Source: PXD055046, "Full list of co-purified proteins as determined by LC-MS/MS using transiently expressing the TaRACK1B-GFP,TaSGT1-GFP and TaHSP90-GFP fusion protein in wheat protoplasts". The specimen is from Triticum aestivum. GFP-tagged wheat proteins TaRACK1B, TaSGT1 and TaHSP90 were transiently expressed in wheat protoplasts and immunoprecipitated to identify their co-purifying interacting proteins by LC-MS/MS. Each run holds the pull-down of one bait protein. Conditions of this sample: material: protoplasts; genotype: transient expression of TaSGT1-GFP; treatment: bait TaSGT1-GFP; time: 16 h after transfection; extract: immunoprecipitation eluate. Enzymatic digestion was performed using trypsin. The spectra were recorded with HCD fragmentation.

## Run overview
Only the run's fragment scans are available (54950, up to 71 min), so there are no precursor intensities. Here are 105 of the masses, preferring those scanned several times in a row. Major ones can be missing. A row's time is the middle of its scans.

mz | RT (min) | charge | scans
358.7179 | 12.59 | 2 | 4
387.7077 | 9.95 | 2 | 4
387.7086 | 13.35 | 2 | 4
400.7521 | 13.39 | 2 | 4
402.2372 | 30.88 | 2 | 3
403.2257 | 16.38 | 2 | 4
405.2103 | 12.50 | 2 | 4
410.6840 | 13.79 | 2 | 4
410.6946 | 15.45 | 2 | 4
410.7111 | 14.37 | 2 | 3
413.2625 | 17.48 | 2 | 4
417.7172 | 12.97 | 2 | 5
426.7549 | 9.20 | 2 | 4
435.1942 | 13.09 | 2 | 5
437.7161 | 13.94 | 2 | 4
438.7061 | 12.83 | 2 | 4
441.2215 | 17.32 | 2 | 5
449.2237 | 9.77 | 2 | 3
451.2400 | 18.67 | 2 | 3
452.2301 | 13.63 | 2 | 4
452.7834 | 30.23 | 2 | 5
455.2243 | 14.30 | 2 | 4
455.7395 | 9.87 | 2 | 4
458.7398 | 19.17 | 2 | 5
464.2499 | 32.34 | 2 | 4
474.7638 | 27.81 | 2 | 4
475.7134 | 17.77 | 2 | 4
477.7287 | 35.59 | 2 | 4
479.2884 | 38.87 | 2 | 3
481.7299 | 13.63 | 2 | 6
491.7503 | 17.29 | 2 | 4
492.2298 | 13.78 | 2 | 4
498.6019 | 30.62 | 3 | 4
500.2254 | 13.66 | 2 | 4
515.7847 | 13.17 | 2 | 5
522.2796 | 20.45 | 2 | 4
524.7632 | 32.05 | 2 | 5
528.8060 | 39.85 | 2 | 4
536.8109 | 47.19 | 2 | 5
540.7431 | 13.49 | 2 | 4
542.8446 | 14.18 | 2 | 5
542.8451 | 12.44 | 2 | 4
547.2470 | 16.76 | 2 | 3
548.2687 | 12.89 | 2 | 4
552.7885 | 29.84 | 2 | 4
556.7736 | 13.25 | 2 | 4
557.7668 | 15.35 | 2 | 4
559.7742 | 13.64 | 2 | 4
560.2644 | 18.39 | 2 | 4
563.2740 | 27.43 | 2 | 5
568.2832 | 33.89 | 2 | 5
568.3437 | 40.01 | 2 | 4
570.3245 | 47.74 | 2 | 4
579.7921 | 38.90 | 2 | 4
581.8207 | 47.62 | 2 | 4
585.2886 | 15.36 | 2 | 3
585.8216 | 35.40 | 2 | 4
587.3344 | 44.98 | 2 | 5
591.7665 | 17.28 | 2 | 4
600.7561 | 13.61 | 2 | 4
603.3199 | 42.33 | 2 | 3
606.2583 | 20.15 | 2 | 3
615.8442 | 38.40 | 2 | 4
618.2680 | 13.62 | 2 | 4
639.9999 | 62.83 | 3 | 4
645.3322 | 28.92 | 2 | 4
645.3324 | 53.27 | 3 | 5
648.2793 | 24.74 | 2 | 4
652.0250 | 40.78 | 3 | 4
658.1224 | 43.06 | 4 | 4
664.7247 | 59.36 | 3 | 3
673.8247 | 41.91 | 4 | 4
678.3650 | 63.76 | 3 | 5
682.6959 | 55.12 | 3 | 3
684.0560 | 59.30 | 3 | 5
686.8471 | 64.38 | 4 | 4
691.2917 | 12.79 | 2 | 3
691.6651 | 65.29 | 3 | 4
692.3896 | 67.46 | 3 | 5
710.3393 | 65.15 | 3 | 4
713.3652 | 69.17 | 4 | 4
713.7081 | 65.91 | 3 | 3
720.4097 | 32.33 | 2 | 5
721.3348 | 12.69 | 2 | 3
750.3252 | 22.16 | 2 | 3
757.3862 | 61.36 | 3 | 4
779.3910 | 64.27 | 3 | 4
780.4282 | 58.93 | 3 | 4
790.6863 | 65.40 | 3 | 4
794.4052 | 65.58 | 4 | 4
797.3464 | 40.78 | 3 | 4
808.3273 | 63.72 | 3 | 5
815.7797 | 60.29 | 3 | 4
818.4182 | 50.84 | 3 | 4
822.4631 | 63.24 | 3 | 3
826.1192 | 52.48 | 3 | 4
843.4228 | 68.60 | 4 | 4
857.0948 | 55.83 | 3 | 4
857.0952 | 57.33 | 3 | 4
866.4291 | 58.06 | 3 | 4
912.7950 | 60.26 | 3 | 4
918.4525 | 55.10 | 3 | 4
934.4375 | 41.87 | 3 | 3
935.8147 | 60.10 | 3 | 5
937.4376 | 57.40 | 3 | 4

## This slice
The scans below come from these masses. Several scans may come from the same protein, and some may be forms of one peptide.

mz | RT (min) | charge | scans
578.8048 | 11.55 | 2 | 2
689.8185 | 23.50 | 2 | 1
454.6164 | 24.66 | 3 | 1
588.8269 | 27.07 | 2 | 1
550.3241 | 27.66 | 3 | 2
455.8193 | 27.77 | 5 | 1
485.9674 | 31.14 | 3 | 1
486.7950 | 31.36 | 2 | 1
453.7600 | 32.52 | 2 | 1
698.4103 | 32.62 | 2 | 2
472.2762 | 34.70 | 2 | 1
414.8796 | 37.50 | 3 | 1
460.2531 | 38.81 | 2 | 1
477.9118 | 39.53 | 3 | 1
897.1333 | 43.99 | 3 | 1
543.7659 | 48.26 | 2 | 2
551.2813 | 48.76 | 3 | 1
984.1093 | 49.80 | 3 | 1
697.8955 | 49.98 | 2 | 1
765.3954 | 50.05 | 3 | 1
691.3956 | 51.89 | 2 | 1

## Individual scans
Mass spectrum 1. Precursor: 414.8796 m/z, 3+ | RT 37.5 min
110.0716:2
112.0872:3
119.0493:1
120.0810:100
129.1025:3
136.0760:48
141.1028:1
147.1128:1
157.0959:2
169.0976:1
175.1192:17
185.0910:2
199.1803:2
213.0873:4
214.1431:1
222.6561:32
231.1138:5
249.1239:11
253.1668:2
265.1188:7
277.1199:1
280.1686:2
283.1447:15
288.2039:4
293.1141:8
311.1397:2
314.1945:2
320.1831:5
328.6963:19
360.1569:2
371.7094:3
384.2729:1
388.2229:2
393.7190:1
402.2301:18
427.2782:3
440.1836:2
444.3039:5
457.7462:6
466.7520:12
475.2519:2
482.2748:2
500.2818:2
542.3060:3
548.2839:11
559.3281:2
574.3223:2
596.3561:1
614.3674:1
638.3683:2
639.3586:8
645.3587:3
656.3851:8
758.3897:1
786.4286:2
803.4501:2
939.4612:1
Peptide: FYEFPDIRR, probability 99%
From: Uncharacterized protein (TRAES_3BF024300150CFD_c1, A0A077S6Z1)
Marked peaks:
110.0716:2 ?
112.0872:3 imm(R-NH3)
119.0493:1 ?
120.0810:100 imm(F)
129.1025:3 ?
136.0760:48 imm(Y)
141.1028:1 ?
147.1128:1 ?
157.0959:2 ?
169.0976:1 ?
175.1192:17 y1
185.0910:2 PD-CO internal
199.1803:2 ?
213.0873:4 PD internal
214.1431:1 y3-NH3++
222.6561:32 y3++
231.1138:5 ?
249.1239:11 EF-CO internal
253.1668:2 ?
265.1188:7 YE-CO internal
277.1199:1 EF internal
280.1686:2 y4++
283.1447:15 a2
288.2039:4 ?
293.1141:8 YE internal
311.1397:2 b2
314.1945:2 y2-NH3
320.1831:5 y5-NH3++
328.6963:19 y5++
360.1569:2 FPD internal
371.7094:3 ?
384.2729:1 ?
388.2229:2 ?
393.7190:1 y6-NH3++
402.2301:18 y6++
427.2782:3 y3-NH3
440.1836:2 b3
444.3039:5 y3
457.7462:6 y7-H2O++
466.7520:12 y7++
475.2519:2 ?
482.2748:2 PDIR internal
500.2818:2 ?
542.3060:3 y4-NH3
548.2839:11 y8++
559.3281:2 y4
574.3223:2 ?
596.3561:1 ?
614.3674:1 ?
638.3683:2 y5-H2O
639.3586:8 y5-NH3
645.3587:3 ?
656.3851:8 y5
758.3897:1 ?
786.4286:2 y6-NH3
803.4501:2 y6
939.4612:1 ?

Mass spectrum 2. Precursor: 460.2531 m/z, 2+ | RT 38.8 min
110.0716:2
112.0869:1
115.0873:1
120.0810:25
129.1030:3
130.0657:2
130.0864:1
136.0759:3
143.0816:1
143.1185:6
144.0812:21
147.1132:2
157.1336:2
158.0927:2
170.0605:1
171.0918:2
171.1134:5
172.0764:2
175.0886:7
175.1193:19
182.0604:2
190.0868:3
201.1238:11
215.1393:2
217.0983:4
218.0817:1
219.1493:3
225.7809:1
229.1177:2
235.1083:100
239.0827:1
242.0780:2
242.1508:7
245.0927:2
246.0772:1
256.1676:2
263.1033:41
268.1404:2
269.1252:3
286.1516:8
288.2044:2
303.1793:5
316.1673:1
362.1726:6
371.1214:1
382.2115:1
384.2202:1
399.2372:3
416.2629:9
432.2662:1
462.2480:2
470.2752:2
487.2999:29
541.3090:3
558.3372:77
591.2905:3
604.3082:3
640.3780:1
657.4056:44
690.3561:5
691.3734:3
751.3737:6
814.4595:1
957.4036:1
Peptide: DFVAALQR, probability 99%
From: Large ribosomal subunit protein uL4c (CFC21_051721, A0A9R1G8F8)
Marked peaks:
110.0716:2 ?
112.0869:1 imm(R-NH3)
115.0873:1 AA-CO internal
120.0810:25 imm(F)
129.1030:3 ?
130.0657:2 ?
130.0864:1 ?
136.0759:3 ?
143.0816:1 AA internal
143.1185:6 VA-CO internal
144.0812:21 ?
147.1132:2 ?
157.1336:2 ?
158.0927:2 y1-NH3
170.0605:1 ?
171.0918:2 ?
171.1134:5 VA internal
172.0764:2 ?
175.0886:7 ?
175.1193:19 y1
182.0604:2 ?
190.0868:3 ?
201.1238:11 ?
215.1393:2 ?
217.0983:4 ?
218.0817:1 ?
219.1493:3 ?
225.7809:1 ?
229.1177:2 ?
235.1083:100 a2
239.0827:1 ?
242.0780:2 ?
242.1508:7 LQ internal
245.0927:2 b2-H2O
246.0772:1 ?
256.1676:2 AAL internal
263.1033:41 b2
268.1404:2 ?
269.1252:3 ?
286.1516:8 y2-NH3
288.2044:2 ?
303.1793:5 y2
316.1673:1 ?
362.1726:6 b3
371.1214:1 ?
382.2115:1 ?
384.2202:1 ?
399.2372:3 y3-NH3
416.2629:9 y3
432.2662:1 ?
462.2480:2 ?
470.2752:2 y4-NH3
487.2999:29 y4
541.3090:3 y5-NH3
558.3372:77 y5
591.2905:3 ?
604.3082:3 ?
640.3780:1 y6-NH3
657.4056:44 y6
690.3561:5 ?
691.3734:3 ?
751.3737:6 ?
814.4595:1 ?
957.4036:1 ?

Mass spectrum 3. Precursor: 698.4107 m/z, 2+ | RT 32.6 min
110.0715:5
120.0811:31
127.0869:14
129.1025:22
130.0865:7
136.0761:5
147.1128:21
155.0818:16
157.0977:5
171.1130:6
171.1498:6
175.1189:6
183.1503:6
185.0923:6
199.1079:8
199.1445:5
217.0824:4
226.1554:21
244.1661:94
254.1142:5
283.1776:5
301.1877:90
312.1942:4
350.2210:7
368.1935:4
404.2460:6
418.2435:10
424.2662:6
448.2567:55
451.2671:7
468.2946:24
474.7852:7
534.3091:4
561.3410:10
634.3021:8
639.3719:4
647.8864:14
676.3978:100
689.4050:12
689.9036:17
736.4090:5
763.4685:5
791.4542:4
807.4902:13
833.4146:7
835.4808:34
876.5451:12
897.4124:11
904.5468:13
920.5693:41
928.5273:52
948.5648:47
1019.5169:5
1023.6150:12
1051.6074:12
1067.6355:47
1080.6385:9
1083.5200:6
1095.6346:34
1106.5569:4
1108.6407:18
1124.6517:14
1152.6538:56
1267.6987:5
Peptide: TPLRPGGGVIFGPK, probability 99%
From: Large ribosomal subunit protein uL4c (CFC21_051721, A0A9R1G8F8)
Marked peaks:
110.0715:5 ?
120.0811:31 imm(F)
127.0869:14 PG-CO internal
129.1025:22 y1-H2O
130.0865:7 y1-NH3
136.0761:5 ?
147.1128:21 y1
155.0818:16 PG internal
157.0977:5 GV internal
171.1130:6 a2
171.1498:6 ?
175.1189:6 ?
183.1503:6 ?
185.0923:6 ?
199.1079:8 b2
199.1445:5 ?
217.0824:4 ?
226.1554:21 y2-H2O
244.1661:94 y2
254.1142:5 ?
283.1776:5 y3-H2O
301.1877:90 y3
312.1942:4 b3
350.2210:7 ?
368.1935:4 PGGGV internal
404.2460:6 ?
418.2435:10 b9++
424.2662:6 LRPG internal
448.2567:55 y4
451.2671:7 b4-NH3
468.2946:24 b4
474.7852:7 b10++
534.3091:4 y11-NH3++
561.3410:10 y5
634.3021:8 ?
639.3719:4 y13-NH3++
647.8864:14 y13++
676.3978:100 ?
689.4050:12 prec-H2O++
689.9036:17 prec-NH3++
736.4090:5 b8
763.4685:5 ?
791.4542:4 ?
807.4902:13 a9
833.4146:7 ?
835.4808:34 b9
876.5451:12 ?
897.4124:11 ?
904.5468:13 ?
920.5693:41 a10
928.5273:52 y10
948.5648:47 b10
1019.5169:5 ?
1023.6150:12 ?
1051.6074:12 ?
1067.6355:47 a11
1080.6385:9 ?
1083.5200:6 ?
1095.6346:34 b11
1106.5569:4 ?
1108.6407:18 ?
1124.6517:14 ?
1152.6538:56 b12
1267.6987:5 ?

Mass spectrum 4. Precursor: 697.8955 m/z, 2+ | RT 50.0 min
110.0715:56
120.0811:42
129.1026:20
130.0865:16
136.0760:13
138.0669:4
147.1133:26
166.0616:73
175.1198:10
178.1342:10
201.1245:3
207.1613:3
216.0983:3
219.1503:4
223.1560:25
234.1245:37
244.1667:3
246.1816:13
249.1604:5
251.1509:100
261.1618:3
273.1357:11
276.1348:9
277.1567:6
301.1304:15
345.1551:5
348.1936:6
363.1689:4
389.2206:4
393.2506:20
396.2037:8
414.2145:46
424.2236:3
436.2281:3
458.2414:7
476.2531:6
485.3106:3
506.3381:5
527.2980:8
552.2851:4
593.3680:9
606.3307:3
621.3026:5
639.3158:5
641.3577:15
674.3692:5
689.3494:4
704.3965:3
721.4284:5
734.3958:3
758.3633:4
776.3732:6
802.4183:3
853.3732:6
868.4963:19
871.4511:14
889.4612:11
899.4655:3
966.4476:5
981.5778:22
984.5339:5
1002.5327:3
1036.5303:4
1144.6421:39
Peptide: IHYIFQSIFVK, probability 99%
From: Uncharacterized protein (TRAES_3BF024300150CFD_c1, A0A077S6Z1)
Marked peaks:
110.0715:56 imm(H)
120.0811:42 imm(F)
129.1026:20 y1-H2O
130.0865:16 y1-NH3
136.0760:13 imm(Y)
138.0669:4 ?
147.1133:26 y1
166.0616:73 ?
175.1198:10 ?
178.1342:10 ?
201.1245:3 SI internal
207.1613:3 ?
216.0983:3 QS internal
219.1503:4 ?
223.1560:25 a2
234.1245:37 ?
244.1667:3 ?
246.1816:13 y2
249.1604:5 YI-CO internal
251.1509:100 b2
261.1618:3 IF internal
273.1357:11 HY-CO internal
276.1348:9 FQ internal
277.1567:6 YI internal
301.1304:15 HY internal
345.1551:5 FQS-H2O internal
348.1936:6 SIF internal
363.1689:4 FQS internal
389.2206:4 IFQ internal
393.2506:20 y3
396.2037:8 b3-H2O
414.2145:46 b3
424.2236:3 YIF internal
436.2281:3 b7-H2O++
458.2414:7 ?
476.2531:6 IFQS internal
485.3106:3 ?
506.3381:5 y4
527.2980:8 b4
552.2851:4 YIFQ internal
593.3680:9 y5
606.3307:3 ?
621.3026:5 ?
639.3158:5 ?
641.3577:15 y10++
674.3692:5 b5
689.3494:4 ?
704.3965:3 y6-NH3
721.4284:5 y6
734.3958:3 ?
758.3633:4 ?
776.3732:6 ?
802.4183:3 b6
853.3732:6 ?
868.4963:19 y7
871.4511:14 b7-H2O
889.4612:11 b7
899.4655:3 ?
966.4476:5 ?
981.5778:22 y8
984.5339:5 b8-H2O
1002.5327:3 b8
1036.5303:4 ?
1144.6421:39 y9

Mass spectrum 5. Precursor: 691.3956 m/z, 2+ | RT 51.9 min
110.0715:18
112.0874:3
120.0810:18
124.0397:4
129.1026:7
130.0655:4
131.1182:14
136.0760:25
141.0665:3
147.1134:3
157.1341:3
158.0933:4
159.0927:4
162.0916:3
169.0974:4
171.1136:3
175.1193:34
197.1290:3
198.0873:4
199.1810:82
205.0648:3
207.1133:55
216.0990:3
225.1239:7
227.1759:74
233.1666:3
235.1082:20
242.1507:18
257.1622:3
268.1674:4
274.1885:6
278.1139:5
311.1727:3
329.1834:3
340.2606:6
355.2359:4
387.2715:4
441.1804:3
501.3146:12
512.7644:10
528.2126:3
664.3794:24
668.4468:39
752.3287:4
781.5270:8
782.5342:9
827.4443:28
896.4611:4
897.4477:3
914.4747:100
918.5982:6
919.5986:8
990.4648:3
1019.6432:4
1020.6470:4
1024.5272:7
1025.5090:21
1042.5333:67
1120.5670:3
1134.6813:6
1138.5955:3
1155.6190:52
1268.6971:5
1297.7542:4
Peptide: LLLQSYYNIVR, probability 99%
From: Uncharacterized protein (TRAES_3BF024300150CFD_c1, A0A077S6Z1)
Marked peaks:
110.0715:18 ?
112.0874:3 imm(R-NH3)
120.0810:18 ?
124.0397:4 ?
129.1026:7 ?
130.0655:4 ?
131.1182:14 ?
136.0760:25 imm(Y)
141.0665:3 ?
147.1134:3 ?
157.1341:3 ?
158.0933:4 y1-NH3
159.0927:4 ?
162.0916:3 ?
169.0974:4 ?
171.1136:3 ?
175.1193:34 y1
197.1290:3 ?
198.0873:4 QS-H2O internal
199.1810:82 a2
205.0648:3 ?
207.1133:55 ?
216.0990:3 QS internal
225.1239:7 ?
227.1759:74 b2
233.1666:3 ?
235.1082:20 ?
242.1507:18 LQ internal
257.1622:3 y2-NH3
268.1674:4 ?
274.1885:6 y2
278.1139:5 YN internal
311.1727:3 LQS-H2O internal
329.1834:3 LQS internal
340.2606:6 b3
355.2359:4 LLQ internal
387.2715:4 y3
441.1804:3 YYN internal
501.3146:12 y4
512.7644:10 y8-H2O++
528.2126:3 SYYN internal
664.3794:24 y5
668.4468:39 ?
752.3287:4 ?
781.5270:8 ?
782.5342:9 ?
827.4443:28 y6
896.4611:4 y7-H2O
897.4477:3 y7-NH3
914.4747:100 y7
918.5982:6 ?
919.5986:8 ?
990.4648:3 ?
1019.6432:4 ?
1020.6470:4 ?
1024.5272:7 y8-H2O
1025.5090:21 y8-NH3
1042.5333:67 y8
1120.5670:3 ?
1134.6813:6 ?
1138.5955:3 y9-NH3
1155.6190:52 y9
1268.6971:5 y10
1297.7542:4 ?

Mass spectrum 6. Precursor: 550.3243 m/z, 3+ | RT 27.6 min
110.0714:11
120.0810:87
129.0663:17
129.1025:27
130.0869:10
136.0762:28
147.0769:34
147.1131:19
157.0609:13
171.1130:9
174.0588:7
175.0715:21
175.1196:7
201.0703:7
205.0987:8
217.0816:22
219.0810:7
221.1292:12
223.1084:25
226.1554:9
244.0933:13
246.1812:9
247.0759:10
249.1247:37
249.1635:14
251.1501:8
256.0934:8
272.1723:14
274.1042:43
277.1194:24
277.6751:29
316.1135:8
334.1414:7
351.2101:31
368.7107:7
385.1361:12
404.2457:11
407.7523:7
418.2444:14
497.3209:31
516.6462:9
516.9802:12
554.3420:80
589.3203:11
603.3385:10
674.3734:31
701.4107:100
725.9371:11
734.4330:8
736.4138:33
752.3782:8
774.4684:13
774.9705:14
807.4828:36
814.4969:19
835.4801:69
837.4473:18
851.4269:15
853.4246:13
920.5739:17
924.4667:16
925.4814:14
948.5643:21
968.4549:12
Compared with scan 3, the neutral mass is about 253.14 Da heavier. Shared peaks include scan 3's b8, b9, b9++ and b10. Moved by the same mass, divided by the ion's charge: that scan's y2 to 497.3209 (y4 here), y3 to 554.3420 (y5 here), y4 to 701.4107 (y6 here), y5 to 814.4969 (y7 here), y13++ to 774.4684 (y15++ here).
Peptide: TPLRPGGGVIFGPKPR, probability 99%
From: Large ribosomal subunit protein uL4c (CFC21_051721, A0A9R1G8F8)
Marked peaks:
110.0714:11 ?
120.0810:87 imm(F)
129.0663:17 ?
129.1025:27 ?
130.0869:10 ?
136.0762:28 ?
147.0769:34 ?
147.1131:19 ?
157.0609:13 ?
171.1130:9 a2
174.0588:7 ?
175.0715:21 ?
175.1196:7 y1
201.0703:7 ?
205.0987:8 FG internal
217.0816:22 ?
219.0810:7 ?
221.1292:12 ?
223.1084:25 ?
226.1554:9 PK internal
244.0933:13 ?
246.1812:9 ?
247.0759:10 ?
249.1247:37 ?
249.1635:14 y4++
251.1501:8 ?
256.0934:8 ?
272.1723:14 y2
274.1042:43 ?
277.1194:24 ?
277.6751:29 y5++
316.1135:8 ?
334.1414:7 ?
351.2101:31 y6++
368.7107:7 b8++
385.1361:12 ?
404.2457:11 ?
407.7523:7 y7++
418.2444:14 b9++
497.3209:31 y4
516.6462:9 y15+++
516.9802:12 y15+++ 13C
554.3420:80 y5
589.3203:11 ?
603.3385:10 ?
674.3734:31 ?
701.4107:100 y6
725.9371:11 y14++
734.4330:8 ?
736.4138:33 b8
752.3782:8 ?
774.4684:13 y15++
774.9705:14 y15++ 13C
807.4828:36 a9
814.4969:19 y7
835.4801:69 b9
837.4473:18 ?
851.4269:15 ?
853.4246:13 ?
920.5739:17 a10
924.4667:16 ?
925.4814:14 ?
948.5643:21 b10
968.4549:12 ?

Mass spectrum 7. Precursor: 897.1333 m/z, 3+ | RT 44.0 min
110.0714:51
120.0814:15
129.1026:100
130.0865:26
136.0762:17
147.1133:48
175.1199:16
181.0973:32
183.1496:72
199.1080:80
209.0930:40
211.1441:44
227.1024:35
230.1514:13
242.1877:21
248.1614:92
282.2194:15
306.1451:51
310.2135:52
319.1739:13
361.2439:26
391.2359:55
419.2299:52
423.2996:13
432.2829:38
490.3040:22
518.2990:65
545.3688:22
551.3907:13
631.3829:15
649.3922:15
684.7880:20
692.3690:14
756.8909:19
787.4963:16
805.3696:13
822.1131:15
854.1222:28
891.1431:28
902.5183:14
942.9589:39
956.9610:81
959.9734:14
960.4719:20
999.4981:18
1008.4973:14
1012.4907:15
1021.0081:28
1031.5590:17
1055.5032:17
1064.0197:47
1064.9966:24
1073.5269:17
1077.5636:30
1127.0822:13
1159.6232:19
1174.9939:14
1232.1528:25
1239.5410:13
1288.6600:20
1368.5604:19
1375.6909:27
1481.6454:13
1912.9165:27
Peptide: EPPLVLKPSESHSEQEDLEIAITK, probability 99%
From: Uncharacterized protein (TRAES_3BF024300150CFD_c1, A0A077S6Z1)
Marked peaks:
110.0714:51 imm(H)
120.0814:15 ?
129.1026:100 y1-H2O
130.0865:26 y1-NH3
136.0762:17 ?
147.1133:48 y1
175.1199:16 ?
181.0973:32 ?
183.1496:72 PL-CO internal
199.1080:80 a2
209.0930:40 b2-H2O
211.1441:44 PL internal
227.1024:35 b2
230.1514:13 y2-H2O
242.1877:21 LK internal
248.1614:92 y2
282.2194:15 ?
306.1451:51 b3-H2O
310.2135:52 PLV internal
319.1739:13 ?
361.2439:26 y3
391.2359:55 ?
419.2299:52 b4-H2O
423.2996:13 PLVL internal
432.2829:38 y4
490.3040:22 ?
518.2990:65 b5-H2O
545.3688:22 y5
551.3907:13 PLVLK internal
631.3829:15 b6-H2O
649.3922:15 b6
684.7880:20 ?
692.3690:14 b13-H2O++
756.8909:19 y13++
787.4963:16 y7
805.3696:13 ?
822.1131:15 ?
854.1222:28 y23+++
891.1431:28 prec-H2O+++
902.5183:14 y8
942.9589:39 b17-H2O++
956.9610:81 y17++
959.9734:14 ?
960.4719:20 ?
999.4981:18 b18-H2O++
1008.4973:14 b18++
1012.4907:15 y18-NH3++
1021.0081:28 y18++
1031.5590:17 y9
1055.5032:17 ?
1064.0197:47 b19-H2O++
1064.9966:24 ?
1073.5269:17 ?
1077.5636:30 y19++
1127.0822:13 y20++
1159.6232:19 y10
1174.9939:14 ?
1232.1528:25 y22++
1239.5410:13 ?
1288.6600:20 y11
1368.5604:19 ?
1375.6909:27 y12
1481.6454:13 ?
1912.9165:27 y17

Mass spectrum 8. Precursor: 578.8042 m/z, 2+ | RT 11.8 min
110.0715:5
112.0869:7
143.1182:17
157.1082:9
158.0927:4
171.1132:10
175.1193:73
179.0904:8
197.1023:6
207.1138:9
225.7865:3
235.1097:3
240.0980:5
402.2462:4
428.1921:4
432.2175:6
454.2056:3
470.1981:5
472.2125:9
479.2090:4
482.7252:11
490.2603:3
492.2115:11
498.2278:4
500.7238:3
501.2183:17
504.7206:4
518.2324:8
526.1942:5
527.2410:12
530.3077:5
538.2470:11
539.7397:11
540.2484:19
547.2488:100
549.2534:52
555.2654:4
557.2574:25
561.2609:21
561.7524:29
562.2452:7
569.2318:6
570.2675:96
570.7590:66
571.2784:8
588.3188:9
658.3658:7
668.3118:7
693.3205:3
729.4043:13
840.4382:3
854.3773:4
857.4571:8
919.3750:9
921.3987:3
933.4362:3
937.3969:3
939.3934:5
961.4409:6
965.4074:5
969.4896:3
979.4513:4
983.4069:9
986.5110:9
Peptide: AVEQAQQQVR, probability 99%
From: Uncharacterized protein (TRAES_3BF024300150CFD_c1, A0A077S6Z1)
Marked peaks:
110.0715:5 ?
112.0869:7 imm(R-NH3)
143.1182:17 a2
157.1082:9 y1-H2O
158.0927:4 y1-NH3
171.1132:10 b2
175.1193:73 y1
179.0904:8 ?
197.1023:6 ?
207.1138:9 ?
225.7865:3 ?
235.1097:3 ?
240.0980:5 ?
402.2462:4 y3
428.1921:4 ?
432.2175:6 ?
454.2056:3 ?
470.1981:5 ?
472.2125:9 ?
479.2090:4 ?
482.7252:11 ?
490.2603:3 ?
492.2115:11 ?
498.2278:4 ?
500.7238:3 ?
501.2183:17 ?
504.7206:4 ?
518.2324:8 ?
526.1942:5 ?
527.2410:12 ?
530.3077:5 y4
538.2470:11 ?
539.7397:11 ?
540.2484:19 ?
547.2488:100 ?
549.2534:52 ?
555.2654:4 ?
557.2574:25 ?
561.2609:21 ?
561.7524:29 ?
562.2452:7 ?
569.2318:6 ?
570.2675:96 ?
570.7590:66 ?
571.2784:8 ?
588.3188:9 ?
658.3658:7 y5
668.3118:7 ?
693.3205:3 ?
729.4043:13 y6
840.4382:3 y7-NH3
854.3773:4 ?
857.4571:8 y7
919.3750:9 ?
921.3987:3 ?
933.4362:3 ?
937.3969:3 ?
939.3934:5 ?
961.4409:6 ?
965.4074:5 ?
969.4896:3 y8-NH3
979.4513:4 ?
983.4069:9 ?
986.5110:9 y8

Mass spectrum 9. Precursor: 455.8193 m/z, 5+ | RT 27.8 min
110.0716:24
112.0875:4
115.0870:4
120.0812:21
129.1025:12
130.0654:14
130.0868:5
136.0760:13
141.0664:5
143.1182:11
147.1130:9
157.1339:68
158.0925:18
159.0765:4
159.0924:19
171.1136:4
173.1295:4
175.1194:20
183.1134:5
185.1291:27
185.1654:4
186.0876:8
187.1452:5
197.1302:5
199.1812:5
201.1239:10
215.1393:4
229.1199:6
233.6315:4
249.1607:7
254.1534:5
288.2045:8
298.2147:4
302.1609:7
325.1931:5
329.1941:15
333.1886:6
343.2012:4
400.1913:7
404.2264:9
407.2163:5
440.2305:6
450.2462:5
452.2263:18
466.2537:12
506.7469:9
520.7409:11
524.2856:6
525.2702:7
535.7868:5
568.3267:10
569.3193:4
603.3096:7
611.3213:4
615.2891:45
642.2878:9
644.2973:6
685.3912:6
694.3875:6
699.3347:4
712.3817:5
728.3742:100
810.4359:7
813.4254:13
Peptide: RPADAERDEWGEFLHHPGR, probability 99%
From: Uncharacterized protein (TRAES_3BF024300150CFD_c1, A0A077S6Z1)
Marked peaks:
110.0716:24 imm(H)
112.0875:4 imm(R-NH3)
115.0870:4 ?
120.0812:21 imm(F)
129.1025:12 ?
130.0654:14 ?
130.0868:5 ?
136.0760:13 ?
141.0664:5 ?
143.1182:11 ?
147.1130:9 ?
157.1339:68 ?
158.0925:18 y1-NH3
159.0765:4 ?
159.0924:19 imm(W)
171.1136:4 ?
173.1295:4 ?
175.1194:20 y1
183.1134:5 ?
185.1291:27 ?
185.1654:4 ?
186.0876:8 ?
187.1452:5 ?
197.1302:5 ?
199.1812:5 ?
201.1239:10 ?
215.1393:4 ?
229.1199:6 ?
233.6315:4 y4++
249.1607:7 ?
254.1534:5 ?
288.2045:8 ?
298.2147:4 ?
302.1609:7 y5++
325.1931:5 b3
329.1941:15 y3
333.1886:6 ?
343.2012:4 ?
400.1913:7 ?
404.2264:9 ?
407.2163:5 ?
440.2305:6 b4
450.2462:5 ?
452.2263:18 prec-H2O^5
466.2537:12 y4
506.7469:9 ?
520.7409:11 b9++
524.2856:6 ?
525.2702:7 y9++
535.7868:5 ?
568.3267:10 ?
569.3193:4 ?
603.3096:7 y5
611.3213:4 ?
615.2891:45 ?
642.2878:9 b11++
644.2973:6 ?
685.3912:6 ?
694.3875:6 ?
699.3347:4 ?
712.3817:5 ?
728.3742:100 ?
810.4359:7 ?
813.4254:13 ?

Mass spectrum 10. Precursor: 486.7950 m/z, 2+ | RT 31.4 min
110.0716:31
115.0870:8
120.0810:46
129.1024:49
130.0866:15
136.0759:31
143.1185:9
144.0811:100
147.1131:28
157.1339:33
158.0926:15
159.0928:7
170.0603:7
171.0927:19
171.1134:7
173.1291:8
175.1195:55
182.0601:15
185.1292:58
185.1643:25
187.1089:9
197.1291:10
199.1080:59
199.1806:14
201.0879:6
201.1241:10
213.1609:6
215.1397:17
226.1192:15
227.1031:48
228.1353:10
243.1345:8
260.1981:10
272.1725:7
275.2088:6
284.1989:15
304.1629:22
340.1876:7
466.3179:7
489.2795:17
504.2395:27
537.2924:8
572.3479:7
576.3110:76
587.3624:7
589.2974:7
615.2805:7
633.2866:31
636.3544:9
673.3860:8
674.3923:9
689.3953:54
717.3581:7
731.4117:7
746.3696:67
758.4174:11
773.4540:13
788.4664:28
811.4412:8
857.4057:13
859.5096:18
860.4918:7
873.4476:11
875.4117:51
Peptide: LAVISGVGTR, probability 50%; else IAVISGVGTR, probability 50%
From: Elongator complex protein 3 (CAMPLR22A2D_LOCUS3428, A0A9R1JHA1)
Marked peaks (best match):
110.0716:31 ?
115.0870:8 ?
120.0810:46 ?
129.1024:49 ?
130.0866:15 ?
136.0759:31 ?
143.1185:9 ?
144.0811:100 ?
147.1131:28 ?
157.1339:33 a2
158.0926:15 y1-NH3
159.0928:7 ?
170.0603:7 ?
171.0927:19 ?
171.1134:7 ?
173.1291:8 ?
175.1195:55 y1
182.0601:15 ?
185.1292:58 b2
185.1643:25 ?
187.1089:9 ?
197.1291:10 ?
199.1080:59 ?
199.1806:14 ?
201.0879:6 ?
201.1241:10 ?
213.1609:6 ?
215.1397:17 ?
226.1192:15 ?
227.1031:48 ?
228.1353:10 ?
243.1345:8 ?
260.1981:10 ?
272.1725:7 ?
275.2088:6 ?
284.1989:15 b3
304.1629:22 ?
340.1876:7 ?
466.3179:7 ?
489.2795:17 y5
504.2395:27 ?
537.2924:8 ?
572.3479:7 ?
576.3110:76 y6
587.3624:7 ?
589.2974:7 ?
615.2805:7 ?
633.2866:31 ?
636.3544:9 ?
673.3860:8 ?
674.3923:9 ?
689.3953:54 y7
717.3581:7 ?
731.4117:7 ?
746.3696:67 ?
758.4174:11 ?
773.4540:13 ?
788.4664:28 y8
811.4412:8 ?
857.4057:13 ?
859.5096:18 y9
860.4918:7 ?
873.4476:11 ?
875.4117:51 ?

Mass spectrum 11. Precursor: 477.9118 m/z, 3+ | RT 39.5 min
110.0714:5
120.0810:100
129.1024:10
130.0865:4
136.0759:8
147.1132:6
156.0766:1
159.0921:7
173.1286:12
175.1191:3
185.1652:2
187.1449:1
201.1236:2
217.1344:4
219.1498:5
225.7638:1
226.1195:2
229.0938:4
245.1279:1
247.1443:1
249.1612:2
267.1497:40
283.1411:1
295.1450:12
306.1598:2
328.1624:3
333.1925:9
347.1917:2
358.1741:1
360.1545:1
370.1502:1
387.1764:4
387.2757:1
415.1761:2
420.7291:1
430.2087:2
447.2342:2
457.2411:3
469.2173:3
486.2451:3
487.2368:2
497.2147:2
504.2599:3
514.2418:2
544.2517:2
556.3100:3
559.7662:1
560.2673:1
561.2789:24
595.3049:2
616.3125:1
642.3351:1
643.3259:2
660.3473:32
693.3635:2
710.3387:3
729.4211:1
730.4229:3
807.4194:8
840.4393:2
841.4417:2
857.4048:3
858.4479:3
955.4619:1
Peptide: none found

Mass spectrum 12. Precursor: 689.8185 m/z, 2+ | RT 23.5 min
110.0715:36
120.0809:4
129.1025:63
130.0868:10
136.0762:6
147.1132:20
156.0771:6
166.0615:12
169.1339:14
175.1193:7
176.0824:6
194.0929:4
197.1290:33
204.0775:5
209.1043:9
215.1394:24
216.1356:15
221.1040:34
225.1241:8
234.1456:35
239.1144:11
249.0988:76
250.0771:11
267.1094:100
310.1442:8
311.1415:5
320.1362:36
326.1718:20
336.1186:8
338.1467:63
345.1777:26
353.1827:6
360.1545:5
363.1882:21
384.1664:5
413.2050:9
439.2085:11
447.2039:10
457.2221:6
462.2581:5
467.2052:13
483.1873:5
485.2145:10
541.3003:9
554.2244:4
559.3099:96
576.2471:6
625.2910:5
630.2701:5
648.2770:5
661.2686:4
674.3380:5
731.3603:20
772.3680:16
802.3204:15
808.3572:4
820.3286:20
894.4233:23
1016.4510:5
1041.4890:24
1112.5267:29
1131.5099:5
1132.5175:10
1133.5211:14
Peptide: EHAFYGDPVESK, probability 99%
From: Uncharacterized protein (TRAES_3BF024300150CFD_c1, A0A077S6Z1)
Marked peaks:
110.0715:36 imm(H)
120.0809:4 imm(F)
129.1025:63 y1-H2O
130.0868:10 y1-NH3
136.0762:6 imm(Y)
147.1132:20 y1
156.0771:6 ?
166.0615:12 ?
169.1339:14 PV-CO internal
175.1193:7 ?
176.0824:6 ?
194.0929:4 ?
197.1290:33 PV internal
204.0775:5 ?
209.1043:9 HA internal
215.1394:24 ?
216.1356:15 y2-H2O
221.1040:34 ?
225.1241:8 ?
234.1456:35 y2
239.1144:11 a2
249.0988:76 b2-H2O
250.0771:11 ?
267.1094:100 b2
310.1442:8 ?
311.1415:5 FY internal
320.1362:36 b3-H2O
326.1718:20 PVE internal
336.1186:8 YGD internal
338.1467:63 b3
345.1777:26 y3-H2O
353.1827:6 ?
360.1545:5 ?
363.1882:21 y3
384.1664:5 ?
413.2050:9 PVES internal
439.2085:11 ?
447.2039:10 ?
457.2221:6 a4
462.2581:5 y4
467.2052:13 b4-H2O
483.1873:5 FYGD internal
485.2145:10 b4
541.3003:9 y5-H2O
554.2244:4 ?
559.3099:96 y5
576.2471:6 ?
625.2910:5 ?
630.2701:5 b5-H2O
648.2770:5 b5
661.2686:4 ?
674.3380:5 y6
731.3603:20 y7
772.3680:16 ?
802.3204:15 b7-H2O
808.3572:4 ?
820.3286:20 b7
894.4233:23 y8
1016.4510:5 b9
1041.4890:24 y9
1112.5267:29 y10
1131.5099:5 ?
1132.5175:10 ?
1133.5211:14 ?

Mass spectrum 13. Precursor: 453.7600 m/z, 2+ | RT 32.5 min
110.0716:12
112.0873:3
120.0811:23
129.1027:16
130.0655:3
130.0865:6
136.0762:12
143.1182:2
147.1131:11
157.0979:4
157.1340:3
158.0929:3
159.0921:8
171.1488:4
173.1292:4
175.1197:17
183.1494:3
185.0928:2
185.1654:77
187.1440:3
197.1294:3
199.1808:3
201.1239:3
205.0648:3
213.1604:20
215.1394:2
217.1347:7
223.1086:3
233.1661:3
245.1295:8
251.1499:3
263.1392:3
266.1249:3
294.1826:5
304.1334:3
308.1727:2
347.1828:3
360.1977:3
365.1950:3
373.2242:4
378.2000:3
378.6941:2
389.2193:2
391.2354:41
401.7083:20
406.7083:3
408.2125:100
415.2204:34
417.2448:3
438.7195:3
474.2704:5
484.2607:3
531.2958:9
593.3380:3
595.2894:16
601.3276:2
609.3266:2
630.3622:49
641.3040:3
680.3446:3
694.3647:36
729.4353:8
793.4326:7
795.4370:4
Peptide: LVVGM[Oxidation]PFK, probability 99%
Marked peaks:
110.0716:12 ?
112.0873:3 ?
120.0811:23 imm(F)
129.1027:16 y1-H2O
130.0655:3 ?
130.0865:6 y1-NH3
136.0762:12 ?
143.1182:2 ?
147.1131:11 y1
157.0979:4 ?
157.1340:3 ?
158.0929:3 ?
159.0921:8 ?
171.1488:4 ?
173.1292:4 ?
175.1197:17 ?
183.1494:3 ?
185.0928:2 ?
185.1654:77 a2
187.1440:3 ?
197.1294:3 ?
199.1808:3 ?
201.1239:3 ?
205.0648:3 ?
213.1604:20 b2
215.1394:2 ?
217.1347:7 ?
223.1086:3 ?
233.1661:3 ?
245.1295:8 ?
251.1499:3 ?
263.1392:3 ?
266.1249:3 ?
294.1826:5 y2
304.1334:3 VGM[Oxidation] internal
308.1727:2 ?
347.1828:3 ?
360.1977:3 ?
365.1950:3 ?
373.2242:4 y3-H2O
378.2000:3 ?
378.6941:2 ?
389.2193:2 ?
391.2354:41 y3
401.7083:20 ?
406.7083:3 ?
408.2125:100 ?
415.2204:34 ?
417.2448:3 ?
438.7195:3 ?
474.2704:5 y4-CH4SO
484.2607:3 ?
531.2958:9 y5-CH4SO
593.3380:3 ?
595.2894:16 y5
601.3276:2 ?
609.3266:2 ?
630.3622:49 y6-CH4SO
641.3040:3 ?
680.3446:3 ?
694.3647:36 y6
729.4353:8 y7-CH4SO
793.4326:7 y7
795.4370:4 ?

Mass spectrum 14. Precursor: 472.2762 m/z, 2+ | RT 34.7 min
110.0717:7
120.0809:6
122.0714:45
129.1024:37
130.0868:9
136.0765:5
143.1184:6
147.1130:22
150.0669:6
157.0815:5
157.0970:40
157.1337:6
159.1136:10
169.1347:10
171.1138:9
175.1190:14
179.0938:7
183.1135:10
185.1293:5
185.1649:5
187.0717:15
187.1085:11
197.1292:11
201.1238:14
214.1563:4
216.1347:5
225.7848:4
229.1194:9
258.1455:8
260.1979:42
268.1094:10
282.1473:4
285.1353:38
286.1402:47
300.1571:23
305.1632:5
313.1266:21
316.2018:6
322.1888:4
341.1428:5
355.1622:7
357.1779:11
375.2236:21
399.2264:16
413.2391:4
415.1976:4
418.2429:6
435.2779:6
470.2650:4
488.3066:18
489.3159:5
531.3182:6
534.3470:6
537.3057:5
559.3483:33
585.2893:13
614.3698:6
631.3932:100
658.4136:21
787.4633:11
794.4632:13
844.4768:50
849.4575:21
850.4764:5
Peptide: VGEVALDIK, probability 99%
From: Large ribosomal subunit protein uL4c (CFC21_051721, A0A9R1G8F8)
Marked peaks:
110.0717:7 ?
120.0809:6 ?
122.0714:45 ?
129.1024:37 a2
130.0868:9 y1-NH3
136.0765:5 ?
143.1184:6 ?
147.1130:22 y1
150.0669:6 ?
157.0815:5 ?
157.0970:40 b2
157.1337:6 ?
159.1136:10 ?
169.1347:10 ?
171.1138:9 ?
175.1190:14 ?
179.0938:7 ?
183.1135:10 ?
185.1293:5 ?
185.1649:5 ?
187.0717:15 ?
187.1085:11 ?
197.1292:11 ?
201.1238:14 ?
214.1563:4 ?
216.1347:5 ?
225.7848:4 ?
229.1194:9 ?
258.1455:8 a3
260.1979:42 y2
268.1094:10 ?
282.1473:4 EVA-H2O internal
285.1353:38 ?
286.1402:47 b3
300.1571:23 EVA internal
305.1632:5 ?
313.1266:21 ?
316.2018:6 ?
322.1888:4 ?
341.1428:5 ?
355.1622:7 ?
357.1779:11 GEVA internal
375.2236:21 y3
399.2264:16 VALD internal
413.2391:4 EVAL internal
415.1976:4 ?
418.2429:6 ?
435.2779:6 ?
470.2650:4 ?
488.3066:18 y4
489.3159:5 ?
531.3182:6 ?
534.3470:6 ?
537.3057:5 ?
559.3483:33 y5
585.2893:13 ?
614.3698:6 ?
631.3932:100 ?
658.4136:21 y6
787.4633:11 y7
794.4632:13 ?
844.4768:50 y8
849.4575:21 ?
850.4764:5 ?

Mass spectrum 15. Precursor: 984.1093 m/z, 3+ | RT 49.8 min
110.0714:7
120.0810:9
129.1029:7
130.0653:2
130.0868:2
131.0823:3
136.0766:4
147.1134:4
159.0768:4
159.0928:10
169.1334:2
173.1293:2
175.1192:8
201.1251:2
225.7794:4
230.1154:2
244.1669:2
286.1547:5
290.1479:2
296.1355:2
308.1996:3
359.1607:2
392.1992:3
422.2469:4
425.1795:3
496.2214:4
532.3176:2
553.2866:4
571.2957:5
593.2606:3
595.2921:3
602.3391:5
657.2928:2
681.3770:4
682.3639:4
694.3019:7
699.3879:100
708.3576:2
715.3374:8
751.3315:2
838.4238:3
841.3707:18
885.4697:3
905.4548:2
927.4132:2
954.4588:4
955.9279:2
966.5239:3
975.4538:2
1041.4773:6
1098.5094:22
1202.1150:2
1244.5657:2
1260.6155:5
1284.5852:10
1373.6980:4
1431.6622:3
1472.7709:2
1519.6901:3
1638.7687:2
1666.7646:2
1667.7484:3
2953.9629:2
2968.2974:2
Peptide: SAAEAERPGSSGSGSTSFWGSIFTSSEDR, probability 99%
From: Uncharacterized protein (TRAES_3BF024300150CFD_c1, A0A077S6Z1)
Marked peaks:
110.0714:7 ?
120.0810:9 imm(F)
129.1029:7 ?
130.0653:2 ?
130.0868:2 ?
131.0823:3 a2
136.0766:4 ?
147.1134:4 ?
159.0768:4 b2
159.0928:10 imm(W)
169.1334:2 ?
173.1293:2 ?
175.1192:8 y1
201.1251:2 ?
225.7794:4 ?
230.1154:2 b3
244.1669:2 ?
286.1547:5 ?
290.1479:2 y2
296.1355:2 ?
308.1996:3 ?
359.1607:2 b4
392.1992:3 ?
422.2469:4 ?
425.1795:3 ?
496.2214:4 ?
532.3176:2 ?
553.2866:4 ?
571.2957:5 ?
593.2606:3 y5
595.2921:3 ?
602.3391:5 ?
657.2928:2 b15-H2O++
681.3770:4 ?
682.3639:4 ?
694.3019:7 y6
699.3879:100 ?
708.3576:2 ?
715.3374:8 b7
751.3315:2 b17-H2O++
838.4238:3 ?
841.3707:18 y7
885.4697:3 ?
905.4548:2 ?
927.4132:2 ?
954.4588:4 y8
955.9279:2 ?
966.5239:3 ?
975.4538:2 ?
1041.4773:6 y9
1098.5094:22 y10
1202.1150:2 ?
1244.5657:2 b14
1260.6155:5 ?
1284.5852:10 y11
1373.6980:4 ?
1431.6622:3 y12
1472.7709:2 ?
1519.6901:3 b17
1638.7687:2 ?
1666.7646:2 ?
1667.7484:3 ?
2953.9629:2 ?
2968.2974:2 ?

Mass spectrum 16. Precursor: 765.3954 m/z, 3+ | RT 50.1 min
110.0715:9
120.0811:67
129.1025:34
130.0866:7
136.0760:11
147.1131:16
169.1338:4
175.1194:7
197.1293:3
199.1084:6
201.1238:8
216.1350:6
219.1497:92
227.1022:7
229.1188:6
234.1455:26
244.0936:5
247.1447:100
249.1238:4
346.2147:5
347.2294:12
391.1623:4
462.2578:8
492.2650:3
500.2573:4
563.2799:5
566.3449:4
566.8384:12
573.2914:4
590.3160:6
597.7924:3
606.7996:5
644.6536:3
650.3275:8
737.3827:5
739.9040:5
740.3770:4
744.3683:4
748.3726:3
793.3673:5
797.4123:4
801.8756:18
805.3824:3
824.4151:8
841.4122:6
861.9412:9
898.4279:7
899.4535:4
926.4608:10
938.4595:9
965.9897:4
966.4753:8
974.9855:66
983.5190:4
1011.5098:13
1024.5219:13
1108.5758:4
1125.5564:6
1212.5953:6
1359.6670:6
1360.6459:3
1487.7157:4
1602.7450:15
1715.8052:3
Peptide: VFVPEEDRLTGINSFQDISK, probability 99%
From: Acyl-coenzyme A oxidase 4, peroxisomal (LOC123180627, W5ALC0)
Marked peaks:
110.0715:9 ?
120.0811:67 imm(F)
129.1025:34 y1-H2O
130.0866:7 y1-NH3
136.0760:11 ?
147.1131:16 y1
169.1338:4 VP-CO internal
175.1194:7 ?
197.1293:3 VP internal
199.1084:6 PE-CO internal
201.1238:8 IS internal
216.1350:6 y2-H2O
219.1497:92 a2
227.1022:7 PE internal
229.1188:6 DI internal
234.1455:26 y2
244.0936:5 QD internal
247.1447:100 b2
249.1238:4 ?
346.2147:5 b3
347.2294:12 y3
391.1623:4 FQD internal
462.2578:8 y4
492.2650:3 ?
500.2573:4 ?
563.2799:5 ?
566.3449:4 ?
566.8384:12 ?
573.2914:4 y5-NH3
590.3160:6 y5
597.7924:3 ?
606.7996:5 ?
644.6536:3 ?
650.3275:8 y17+++
737.3827:5 y6
739.9040:5 y13++
740.3770:4 ?
744.3683:4 ?
748.3726:3 ?
793.3673:5 ?
797.4123:4 y14++
801.8756:18 ?
805.3824:3 ?
824.4151:8 y7
841.4122:6 ?
861.9412:9 y15++
898.4279:7 ?
899.4535:4 ?
926.4608:10 y16++
938.4595:9 y8
965.9897:4 y17-H2O++
966.4753:8 y17-NH3++
974.9855:66 y17++
983.5190:4 ?
1011.5098:13 ?
1024.5219:13 y18++
1108.5758:4 y10
1125.5564:6 ?
1212.5953:6 ?
1359.6670:6 ?
1360.6459:3 ?
1487.7157:4 ?
1602.7450:15 ?
1715.8052:3 ?

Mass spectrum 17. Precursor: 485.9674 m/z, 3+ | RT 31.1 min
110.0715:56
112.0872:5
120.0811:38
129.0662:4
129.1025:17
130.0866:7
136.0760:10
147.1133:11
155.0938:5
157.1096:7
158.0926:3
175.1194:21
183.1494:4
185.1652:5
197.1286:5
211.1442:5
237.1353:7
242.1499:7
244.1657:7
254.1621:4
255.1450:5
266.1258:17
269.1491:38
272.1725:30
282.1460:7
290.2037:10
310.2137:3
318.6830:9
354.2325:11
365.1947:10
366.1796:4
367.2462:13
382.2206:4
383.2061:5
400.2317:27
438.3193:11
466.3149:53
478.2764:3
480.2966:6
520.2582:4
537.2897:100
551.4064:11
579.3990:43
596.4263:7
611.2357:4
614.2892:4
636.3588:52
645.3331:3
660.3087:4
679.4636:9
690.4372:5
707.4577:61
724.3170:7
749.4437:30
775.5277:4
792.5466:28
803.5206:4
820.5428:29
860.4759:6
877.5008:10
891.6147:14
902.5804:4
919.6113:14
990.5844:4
Peptide: RPLVLQLVHQPR, probability 99%
From: Uncharacterized protein (TRAES_3BF024300150CFD_c1, A0A077S6Z1)
Marked peaks:
110.0715:56 imm(H)
112.0872:5 imm(R-NH3)
120.0811:38 ?
129.0662:4 ?
129.1025:17 ?
130.0866:7 ?
136.0760:10 ?
147.1133:11 ?
155.0938:5 ?
157.1096:7 y1-H2O
158.0926:3 y1-NH3
175.1194:21 y1
183.1494:4 PL-CO internal
185.1652:5 ?
197.1286:5 ?
211.1442:5 PL internal
237.1353:7 b2-NH3
242.1499:7 LQ internal
244.1657:7 ?
254.1621:4 b2
255.1450:5 y2-NH3
266.1258:17 HQ internal
269.1491:38 y4++
272.1725:30 y2
282.1460:7 ?
290.2037:10 b5++
310.2137:3 PLV internal
318.6830:9 y5++
354.2325:11 b6++
365.1947:10 VHQ internal
366.1796:4 ?
367.2462:13 b3
382.2206:4 y3-H2O
383.2061:5 y3-NH3
400.2317:27 y3
438.3193:11 a4
466.3149:53 b4
478.2764:3 QLVH internal
480.2966:6 prec-NH3+++
520.2582:4 ?
537.2897:100 y4
551.4064:11 a5
579.3990:43 b5
596.4263:7 ?
611.2357:4 ?
614.2892:4 ?
636.3588:52 y5
645.3331:3 ?
660.3087:4 ?
679.4636:9 a6
690.4372:5 b6-NH3
707.4577:61 b6
724.3170:7 ?
749.4437:30 y6
775.5277:4 ?
792.5466:28 a7
803.5206:4 b7-NH3
820.5428:29 b7
860.4759:6 y7-NH3
877.5008:10 y7
891.6147:14 a8
902.5804:4 b8-NH3
919.6113:14 b8
990.5844:4 y8

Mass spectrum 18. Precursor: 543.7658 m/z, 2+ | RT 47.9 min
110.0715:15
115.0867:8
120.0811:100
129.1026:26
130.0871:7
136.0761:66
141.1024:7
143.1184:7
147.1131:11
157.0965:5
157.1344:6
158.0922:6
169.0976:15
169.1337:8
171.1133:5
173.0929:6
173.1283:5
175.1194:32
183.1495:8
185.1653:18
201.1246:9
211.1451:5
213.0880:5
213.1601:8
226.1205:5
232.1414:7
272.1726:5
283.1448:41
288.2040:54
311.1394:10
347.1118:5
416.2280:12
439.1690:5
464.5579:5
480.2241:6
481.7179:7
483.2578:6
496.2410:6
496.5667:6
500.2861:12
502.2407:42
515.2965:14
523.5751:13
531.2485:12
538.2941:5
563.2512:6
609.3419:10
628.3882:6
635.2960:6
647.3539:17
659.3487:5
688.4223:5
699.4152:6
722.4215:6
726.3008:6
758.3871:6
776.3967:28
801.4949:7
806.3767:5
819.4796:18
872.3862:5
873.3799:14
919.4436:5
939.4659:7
Relative to scan 1, this peptide measures about 156.10 Da lighter. The peaks in common include that scan's b2 and y1. Shifted by that mass: that scan's y3 to 288.2040 (y2 here), y5 to 500.2861 (y4 here), y6 to 647.3539 (y5 here).
Peptide: FYEFPDIR, probability 99%
From: Uncharacterized protein (TRAES_3BF024300150CFD_c1, A0A077S6Z1)
Marked peaks:
110.0715:15 ?
115.0867:8 ?
120.0811:100 imm(F)
129.1026:26 ?
130.0871:7 ?
136.0761:66 imm(Y)
141.1024:7 ?
143.1184:7 ?
147.1131:11 ?
157.0965:5 ?
157.1344:6 ?
158.0922:6 y1-NH3
169.0976:15 ?
169.1337:8 ?
171.1133:5 ?
173.0929:6 ?
173.1283:5 ?
175.1194:32 y1
183.1495:8 ?
185.1653:18 ?
201.1246:9 ?
211.1451:5 ?
213.0880:5 PD internal
213.1601:8 ?
226.1205:5 ?
232.1414:7 ?
272.1726:5 ?
283.1448:41 a2
288.2040:54 y2
311.1394:10 b2
347.1118:5 ?
416.2280:12 ?
439.1690:5 ?
464.5579:5 ?
480.2241:6 ?
481.7179:7 ?
483.2578:6 y4-NH3
496.2410:6 ?
496.5667:6 ?
500.2861:12 y4
502.2407:42 ?
515.2965:14 ?
523.5751:13 ?
531.2485:12 ?
538.2941:5 ?
563.2512:6 ?
609.3419:10 ?
628.3882:6 ?
635.2960:6 ?
647.3539:17 y5
659.3487:5 ?
688.4223:5 ?
699.4152:6 ?
722.4215:6 ?
726.3008:6 ?
758.3871:6 y6-H2O
776.3967:28 y6
801.4949:7 ?
806.3767:5 ?
819.4796:18 ?
872.3862:5 ?
873.3799:14 ?
919.4436:5 ?
939.4659:7 y7

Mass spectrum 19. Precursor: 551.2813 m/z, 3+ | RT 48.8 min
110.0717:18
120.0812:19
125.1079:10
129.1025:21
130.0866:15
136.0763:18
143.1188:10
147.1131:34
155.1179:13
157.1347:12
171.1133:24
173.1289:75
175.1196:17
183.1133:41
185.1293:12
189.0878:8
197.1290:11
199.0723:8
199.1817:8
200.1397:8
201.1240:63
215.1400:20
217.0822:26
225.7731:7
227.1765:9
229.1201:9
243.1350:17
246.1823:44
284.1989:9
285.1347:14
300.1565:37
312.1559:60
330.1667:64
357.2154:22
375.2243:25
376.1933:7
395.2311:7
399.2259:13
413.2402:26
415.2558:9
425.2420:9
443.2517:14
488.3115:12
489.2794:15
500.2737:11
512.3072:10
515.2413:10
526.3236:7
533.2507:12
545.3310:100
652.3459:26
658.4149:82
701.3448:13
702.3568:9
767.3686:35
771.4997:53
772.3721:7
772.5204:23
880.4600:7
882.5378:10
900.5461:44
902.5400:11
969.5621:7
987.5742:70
Peptide: HFFTPAAIDYLNSR, probability 90%
From: Large ribosomal subunit protein uL4c (CFC21_051721, A0A9R1G8F8)
Marked peaks:
110.0717:18 imm(H)
120.0812:19 imm(F)
125.1079:10 ?
129.1025:21 ?
130.0866:15 ?
136.0763:18 imm(Y)
143.1188:10 ?
147.1131:34 ?
155.1179:13 ?
157.1347:12 ?
171.1133:24 ?
173.1289:75 ?
175.1196:17 y1
183.1133:41 ?
185.1293:12 ?
189.0878:8 ?
197.1290:11 ?
199.0723:8 ?
199.1817:8 ?
200.1397:8 ?
201.1240:63 ?
215.1400:20 ?
217.0822:26 ?
225.7731:7 ?
227.1765:9 ?
229.1201:9 ?
243.1350:17 ?
246.1823:44 ?
284.1989:9 ?
285.1347:14 b2
300.1565:37 ?
312.1559:60 ?
330.1667:64 ?
357.2154:22 ?
375.2243:25 ?
376.1933:7 y3
395.2311:7 ?
399.2259:13 ?
413.2402:26 ?
415.2558:9 ?
425.2420:9 ?
443.2517:14 ?
488.3115:12 ?
489.2794:15 y4
500.2737:11 ?
512.3072:10 ?
515.2413:10 b4-H2O
526.3236:7 ?
533.2507:12 b4
545.3310:100 ?
652.3459:26 y5
658.4149:82 ?
701.3448:13 b6
702.3568:9 ?
767.3686:35 y6
771.4997:53 ?
772.3721:7 b7
772.5204:23 ?
880.4600:7 y7
882.5378:10 ?
900.5461:44 ?
902.5400:11 ?
969.5621:7 ?
987.5742:70 ?
Likely co-fragmented peptide: LSELLGIEVK/2 at m/z 550.83, with 147.1131 (y1); 201.1240 (b2); 246.1823 (y2); 330.1667 (b3); 375.2243 (y3); 443.2517 (b4); 488.3115 (y4); 545.3310 (y5); 658.4149 (y6); 771.4997 (y7); 900.5461 (y8); 987.5742 (y9)

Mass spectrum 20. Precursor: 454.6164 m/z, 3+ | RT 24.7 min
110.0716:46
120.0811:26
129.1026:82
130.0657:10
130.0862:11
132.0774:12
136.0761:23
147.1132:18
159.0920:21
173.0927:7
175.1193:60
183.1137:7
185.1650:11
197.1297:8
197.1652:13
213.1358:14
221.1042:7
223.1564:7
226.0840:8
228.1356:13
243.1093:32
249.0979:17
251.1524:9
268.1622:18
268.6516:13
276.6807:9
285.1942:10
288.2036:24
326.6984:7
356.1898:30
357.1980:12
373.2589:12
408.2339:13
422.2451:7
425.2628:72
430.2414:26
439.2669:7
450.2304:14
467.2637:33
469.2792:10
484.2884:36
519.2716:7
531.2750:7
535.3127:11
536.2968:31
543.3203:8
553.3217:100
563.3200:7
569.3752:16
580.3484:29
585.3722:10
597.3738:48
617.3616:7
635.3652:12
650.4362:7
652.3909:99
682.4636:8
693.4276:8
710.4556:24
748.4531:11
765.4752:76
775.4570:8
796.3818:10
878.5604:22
Peptide: KLNQILVQHIR, probability 99%
From: Uncharacterized protein (TRAES_3BF024300150CFD_c1, A0A077S6Z1)
Marked peaks:
110.0716:46 imm(H)
120.0811:26 ?
129.1026:82 ?
130.0657:10 ?
130.0862:11 ?
132.0774:12 ?
136.0761:23 ?
147.1132:18 ?
159.0920:21 ?
173.0927:7 ?
175.1193:60 y1
183.1137:7 ?
185.1650:11 ?
197.1297:8 ?
197.1652:13 ?
213.1358:14 y3++
221.1042:7 ?
223.1564:7 HI-CO internal
226.0840:8 ?
228.1356:13 LN internal
243.1093:32 NQ internal
249.0979:17 ?
251.1524:9 HI internal
268.1622:18 ?
268.6516:13 y4-NH3++
276.6807:9 ?
285.1942:10 ?
288.2036:24 y2
326.6984:7 y5++
356.1898:30 ?
357.1980:12 ?
373.2589:12 ?
408.2339:13 y3-NH3
422.2451:7 ?
425.2628:72 y3
430.2414:26 ?
439.2669:7 ?
450.2304:14 ?
467.2637:33 b4-NH3
469.2792:10 LNQI internal
484.2884:36 b4
519.2716:7 ?
531.2750:7 ?
535.3127:11 y4-H2O
536.2968:31 y4-NH3
543.3203:8 ?
553.3217:100 y4
563.3200:7 ?
569.3752:16 a5
580.3484:29 b5-NH3
585.3722:10 ?
597.3738:48 b5
617.3616:7 ?
635.3652:12 y5-NH3
650.4362:7 ?
652.3909:99 y5
682.4636:8 a6
693.4276:8 b6-NH3
710.4556:24 b6
748.4531:11 y6-NH3
765.4752:76 y6
775.4570:8 ?
796.3818:10 ?
878.5604:22 y7

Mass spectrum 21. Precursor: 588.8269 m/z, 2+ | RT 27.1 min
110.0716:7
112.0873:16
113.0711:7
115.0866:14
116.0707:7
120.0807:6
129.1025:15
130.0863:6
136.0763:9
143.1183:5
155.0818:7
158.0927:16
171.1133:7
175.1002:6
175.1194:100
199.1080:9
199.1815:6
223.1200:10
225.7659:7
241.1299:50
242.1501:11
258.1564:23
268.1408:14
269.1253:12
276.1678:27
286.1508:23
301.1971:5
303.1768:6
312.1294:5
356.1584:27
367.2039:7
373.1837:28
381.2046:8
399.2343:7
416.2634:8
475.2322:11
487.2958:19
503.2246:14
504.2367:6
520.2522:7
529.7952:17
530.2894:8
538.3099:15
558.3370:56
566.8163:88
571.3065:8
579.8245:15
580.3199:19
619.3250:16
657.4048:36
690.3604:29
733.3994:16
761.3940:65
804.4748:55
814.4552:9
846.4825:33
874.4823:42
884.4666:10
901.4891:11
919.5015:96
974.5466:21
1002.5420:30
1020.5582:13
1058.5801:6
Against scan 2, the neutral mass is about 257.15 Da heavier. The peaks in common include scan 2's y1, y2, y3, y4, y5 and y6. Shifted by that mass: that scan's b2 to 520.2522 (b4 here), b3 to 619.3250 (b5 here).
Peptide: TRDFVAALQR, probability 99%
From: Large ribosomal subunit protein uL4c (CFC21_051721, A0A9R1G8F8)
Marked peaks:
110.0716:7 ?
112.0873:16 imm(R-NH3)
113.0711:7 ?
115.0866:14 ?
116.0707:7 ?
120.0807:6 imm(F)
129.1025:15 ?
130.0863:6 ?
136.0763:9 ?
143.1183:5 VA-CO internal
155.0818:7 ?
158.0927:16 y1-NH3
171.1133:7 VA internal
175.1002:6 ?
175.1194:100 y1
199.1080:9 ?
199.1815:6 ?
223.1200:10 ?
225.7659:7 ?
241.1299:50 b2-NH3
242.1501:11 LQ internal
258.1564:23 b2
268.1408:14 ?
269.1253:12 ?
276.1678:27 ?
286.1508:23 y2-NH3
301.1971:5 ?
303.1768:6 y2
312.1294:5 ?
356.1584:27 b3-NH3
367.2039:7 ?
373.1837:28 b3
381.2046:8 b7++
399.2343:7 y3-NH3
416.2634:8 y3
475.2322:11 ?
487.2958:19 y4
503.2246:14 b4-NH3
504.2367:6 ?
520.2522:7 b4
529.7952:17 y9-NH3++
530.2894:8 ?
538.3099:15 y9++
558.3370:56 y5
566.8163:88 ?
571.3065:8 ?
579.8245:15 prec-H2O++
580.3199:19 prec-NH3++
619.3250:16 b5
657.4048:36 y6
690.3604:29 b6
733.3994:16 a7
761.3940:65 b7
804.4748:55 y7
814.4552:9 ?
846.4825:33 a8
874.4823:42 b8
884.4666:10 ?
901.4891:11 y8-H2O
919.5015:96 y8
974.5466:21 a9
1002.5420:30 b9
1020.5582:13 ?
1058.5801:6 y9-NH3

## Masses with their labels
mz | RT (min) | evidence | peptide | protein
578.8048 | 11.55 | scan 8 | AVEQAQQQVR | Uncharacterized protein (A0A077S6Z1)
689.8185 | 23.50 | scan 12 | EHAFYGDPVESK | Uncharacterized protein (A0A077S6Z1)
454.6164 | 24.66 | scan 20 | KLNQILVQHIR | Uncharacterized protein (A0A077S6Z1)
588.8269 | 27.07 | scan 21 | TRDFVAALQR | Large ribosomal subunit protein uL4c (A0A9R1G8F8)
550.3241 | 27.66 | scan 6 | TPLRPGGGVIFGPKPR | Large ribosomal subunit protein uL4c (A0A9R1G8F8)
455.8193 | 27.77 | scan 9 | RPADAERDEWGEFLHHPGR | Uncharacterized protein (A0A077S6Z1)
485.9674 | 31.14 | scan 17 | RPLVLQLVHQPR | Uncharacterized protein (A0A077S6Z1)
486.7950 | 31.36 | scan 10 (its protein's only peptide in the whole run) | LAVISGVGTR (I or L uncertain) | Elongator complex protein 3 (A0A9R1JHA1) (rests on one peptide)
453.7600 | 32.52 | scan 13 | LVVGM[Oxidation]PFK | -
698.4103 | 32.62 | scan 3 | TPLRPGGGVIFGPK | Large ribosomal subunit protein uL4c (A0A9R1G8F8)
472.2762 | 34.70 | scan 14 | VGEVALDIK | Large ribosomal subunit protein uL4c (A0A9R1G8F8)
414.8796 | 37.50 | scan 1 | FYEFPDIRR | Uncharacterized protein (A0A077S6Z1)
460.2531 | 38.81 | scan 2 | DFVAALQR | Large ribosomal subunit protein uL4c (A0A9R1G8F8)
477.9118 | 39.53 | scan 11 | unknown | -
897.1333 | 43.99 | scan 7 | EPPLVLKPSESHSEQEDLEIAITK | Uncharacterized protein (A0A077S6Z1)
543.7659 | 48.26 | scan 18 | FYEFPDIR | Uncharacterized protein (A0A077S6Z1)
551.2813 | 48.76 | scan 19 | HFFTPAAIDYLNSR | Large ribosomal subunit protein uL4c (A0A9R1G8F8)
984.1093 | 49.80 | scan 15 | SAAEAERPGSSGSGSTSFWGSIFTSSEDR | Uncharacterized protein (A0A077S6Z1)
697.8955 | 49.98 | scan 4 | IHYIFQSIFVK | Uncharacterized protein (A0A077S6Z1)
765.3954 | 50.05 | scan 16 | VFVPEEDRLTGINSFQDISK | Acyl-coenzyme A oxidase 4, peroxisomal (W5ALC0)
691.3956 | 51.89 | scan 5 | LLLQSYYNIVR | Uncharacterized protein (A0A077S6Z1)

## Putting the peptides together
- Scans 1, 4, 5, 7, 8, 9, 12, 15, 17, 18 and 20: 11 peptides of Uncharacterized protein (TRAES_3BF024300150CFD_c1, A0A077S6Z1). These scans cover residues 89-119, 121-129, 310-320, 340-351, 391-401, 529-538, 589-617 and 649-683 of its 813 residues.
- Scans 2, 3, 6, 14, 19 and 21: 6 peptides of Large ribosomal subunit protein uL4c (CFC21_051721, A0A9R1G8F8). These scans cover residues 74-82, 140-155, 199-208 and 257-270 of its 320 residues.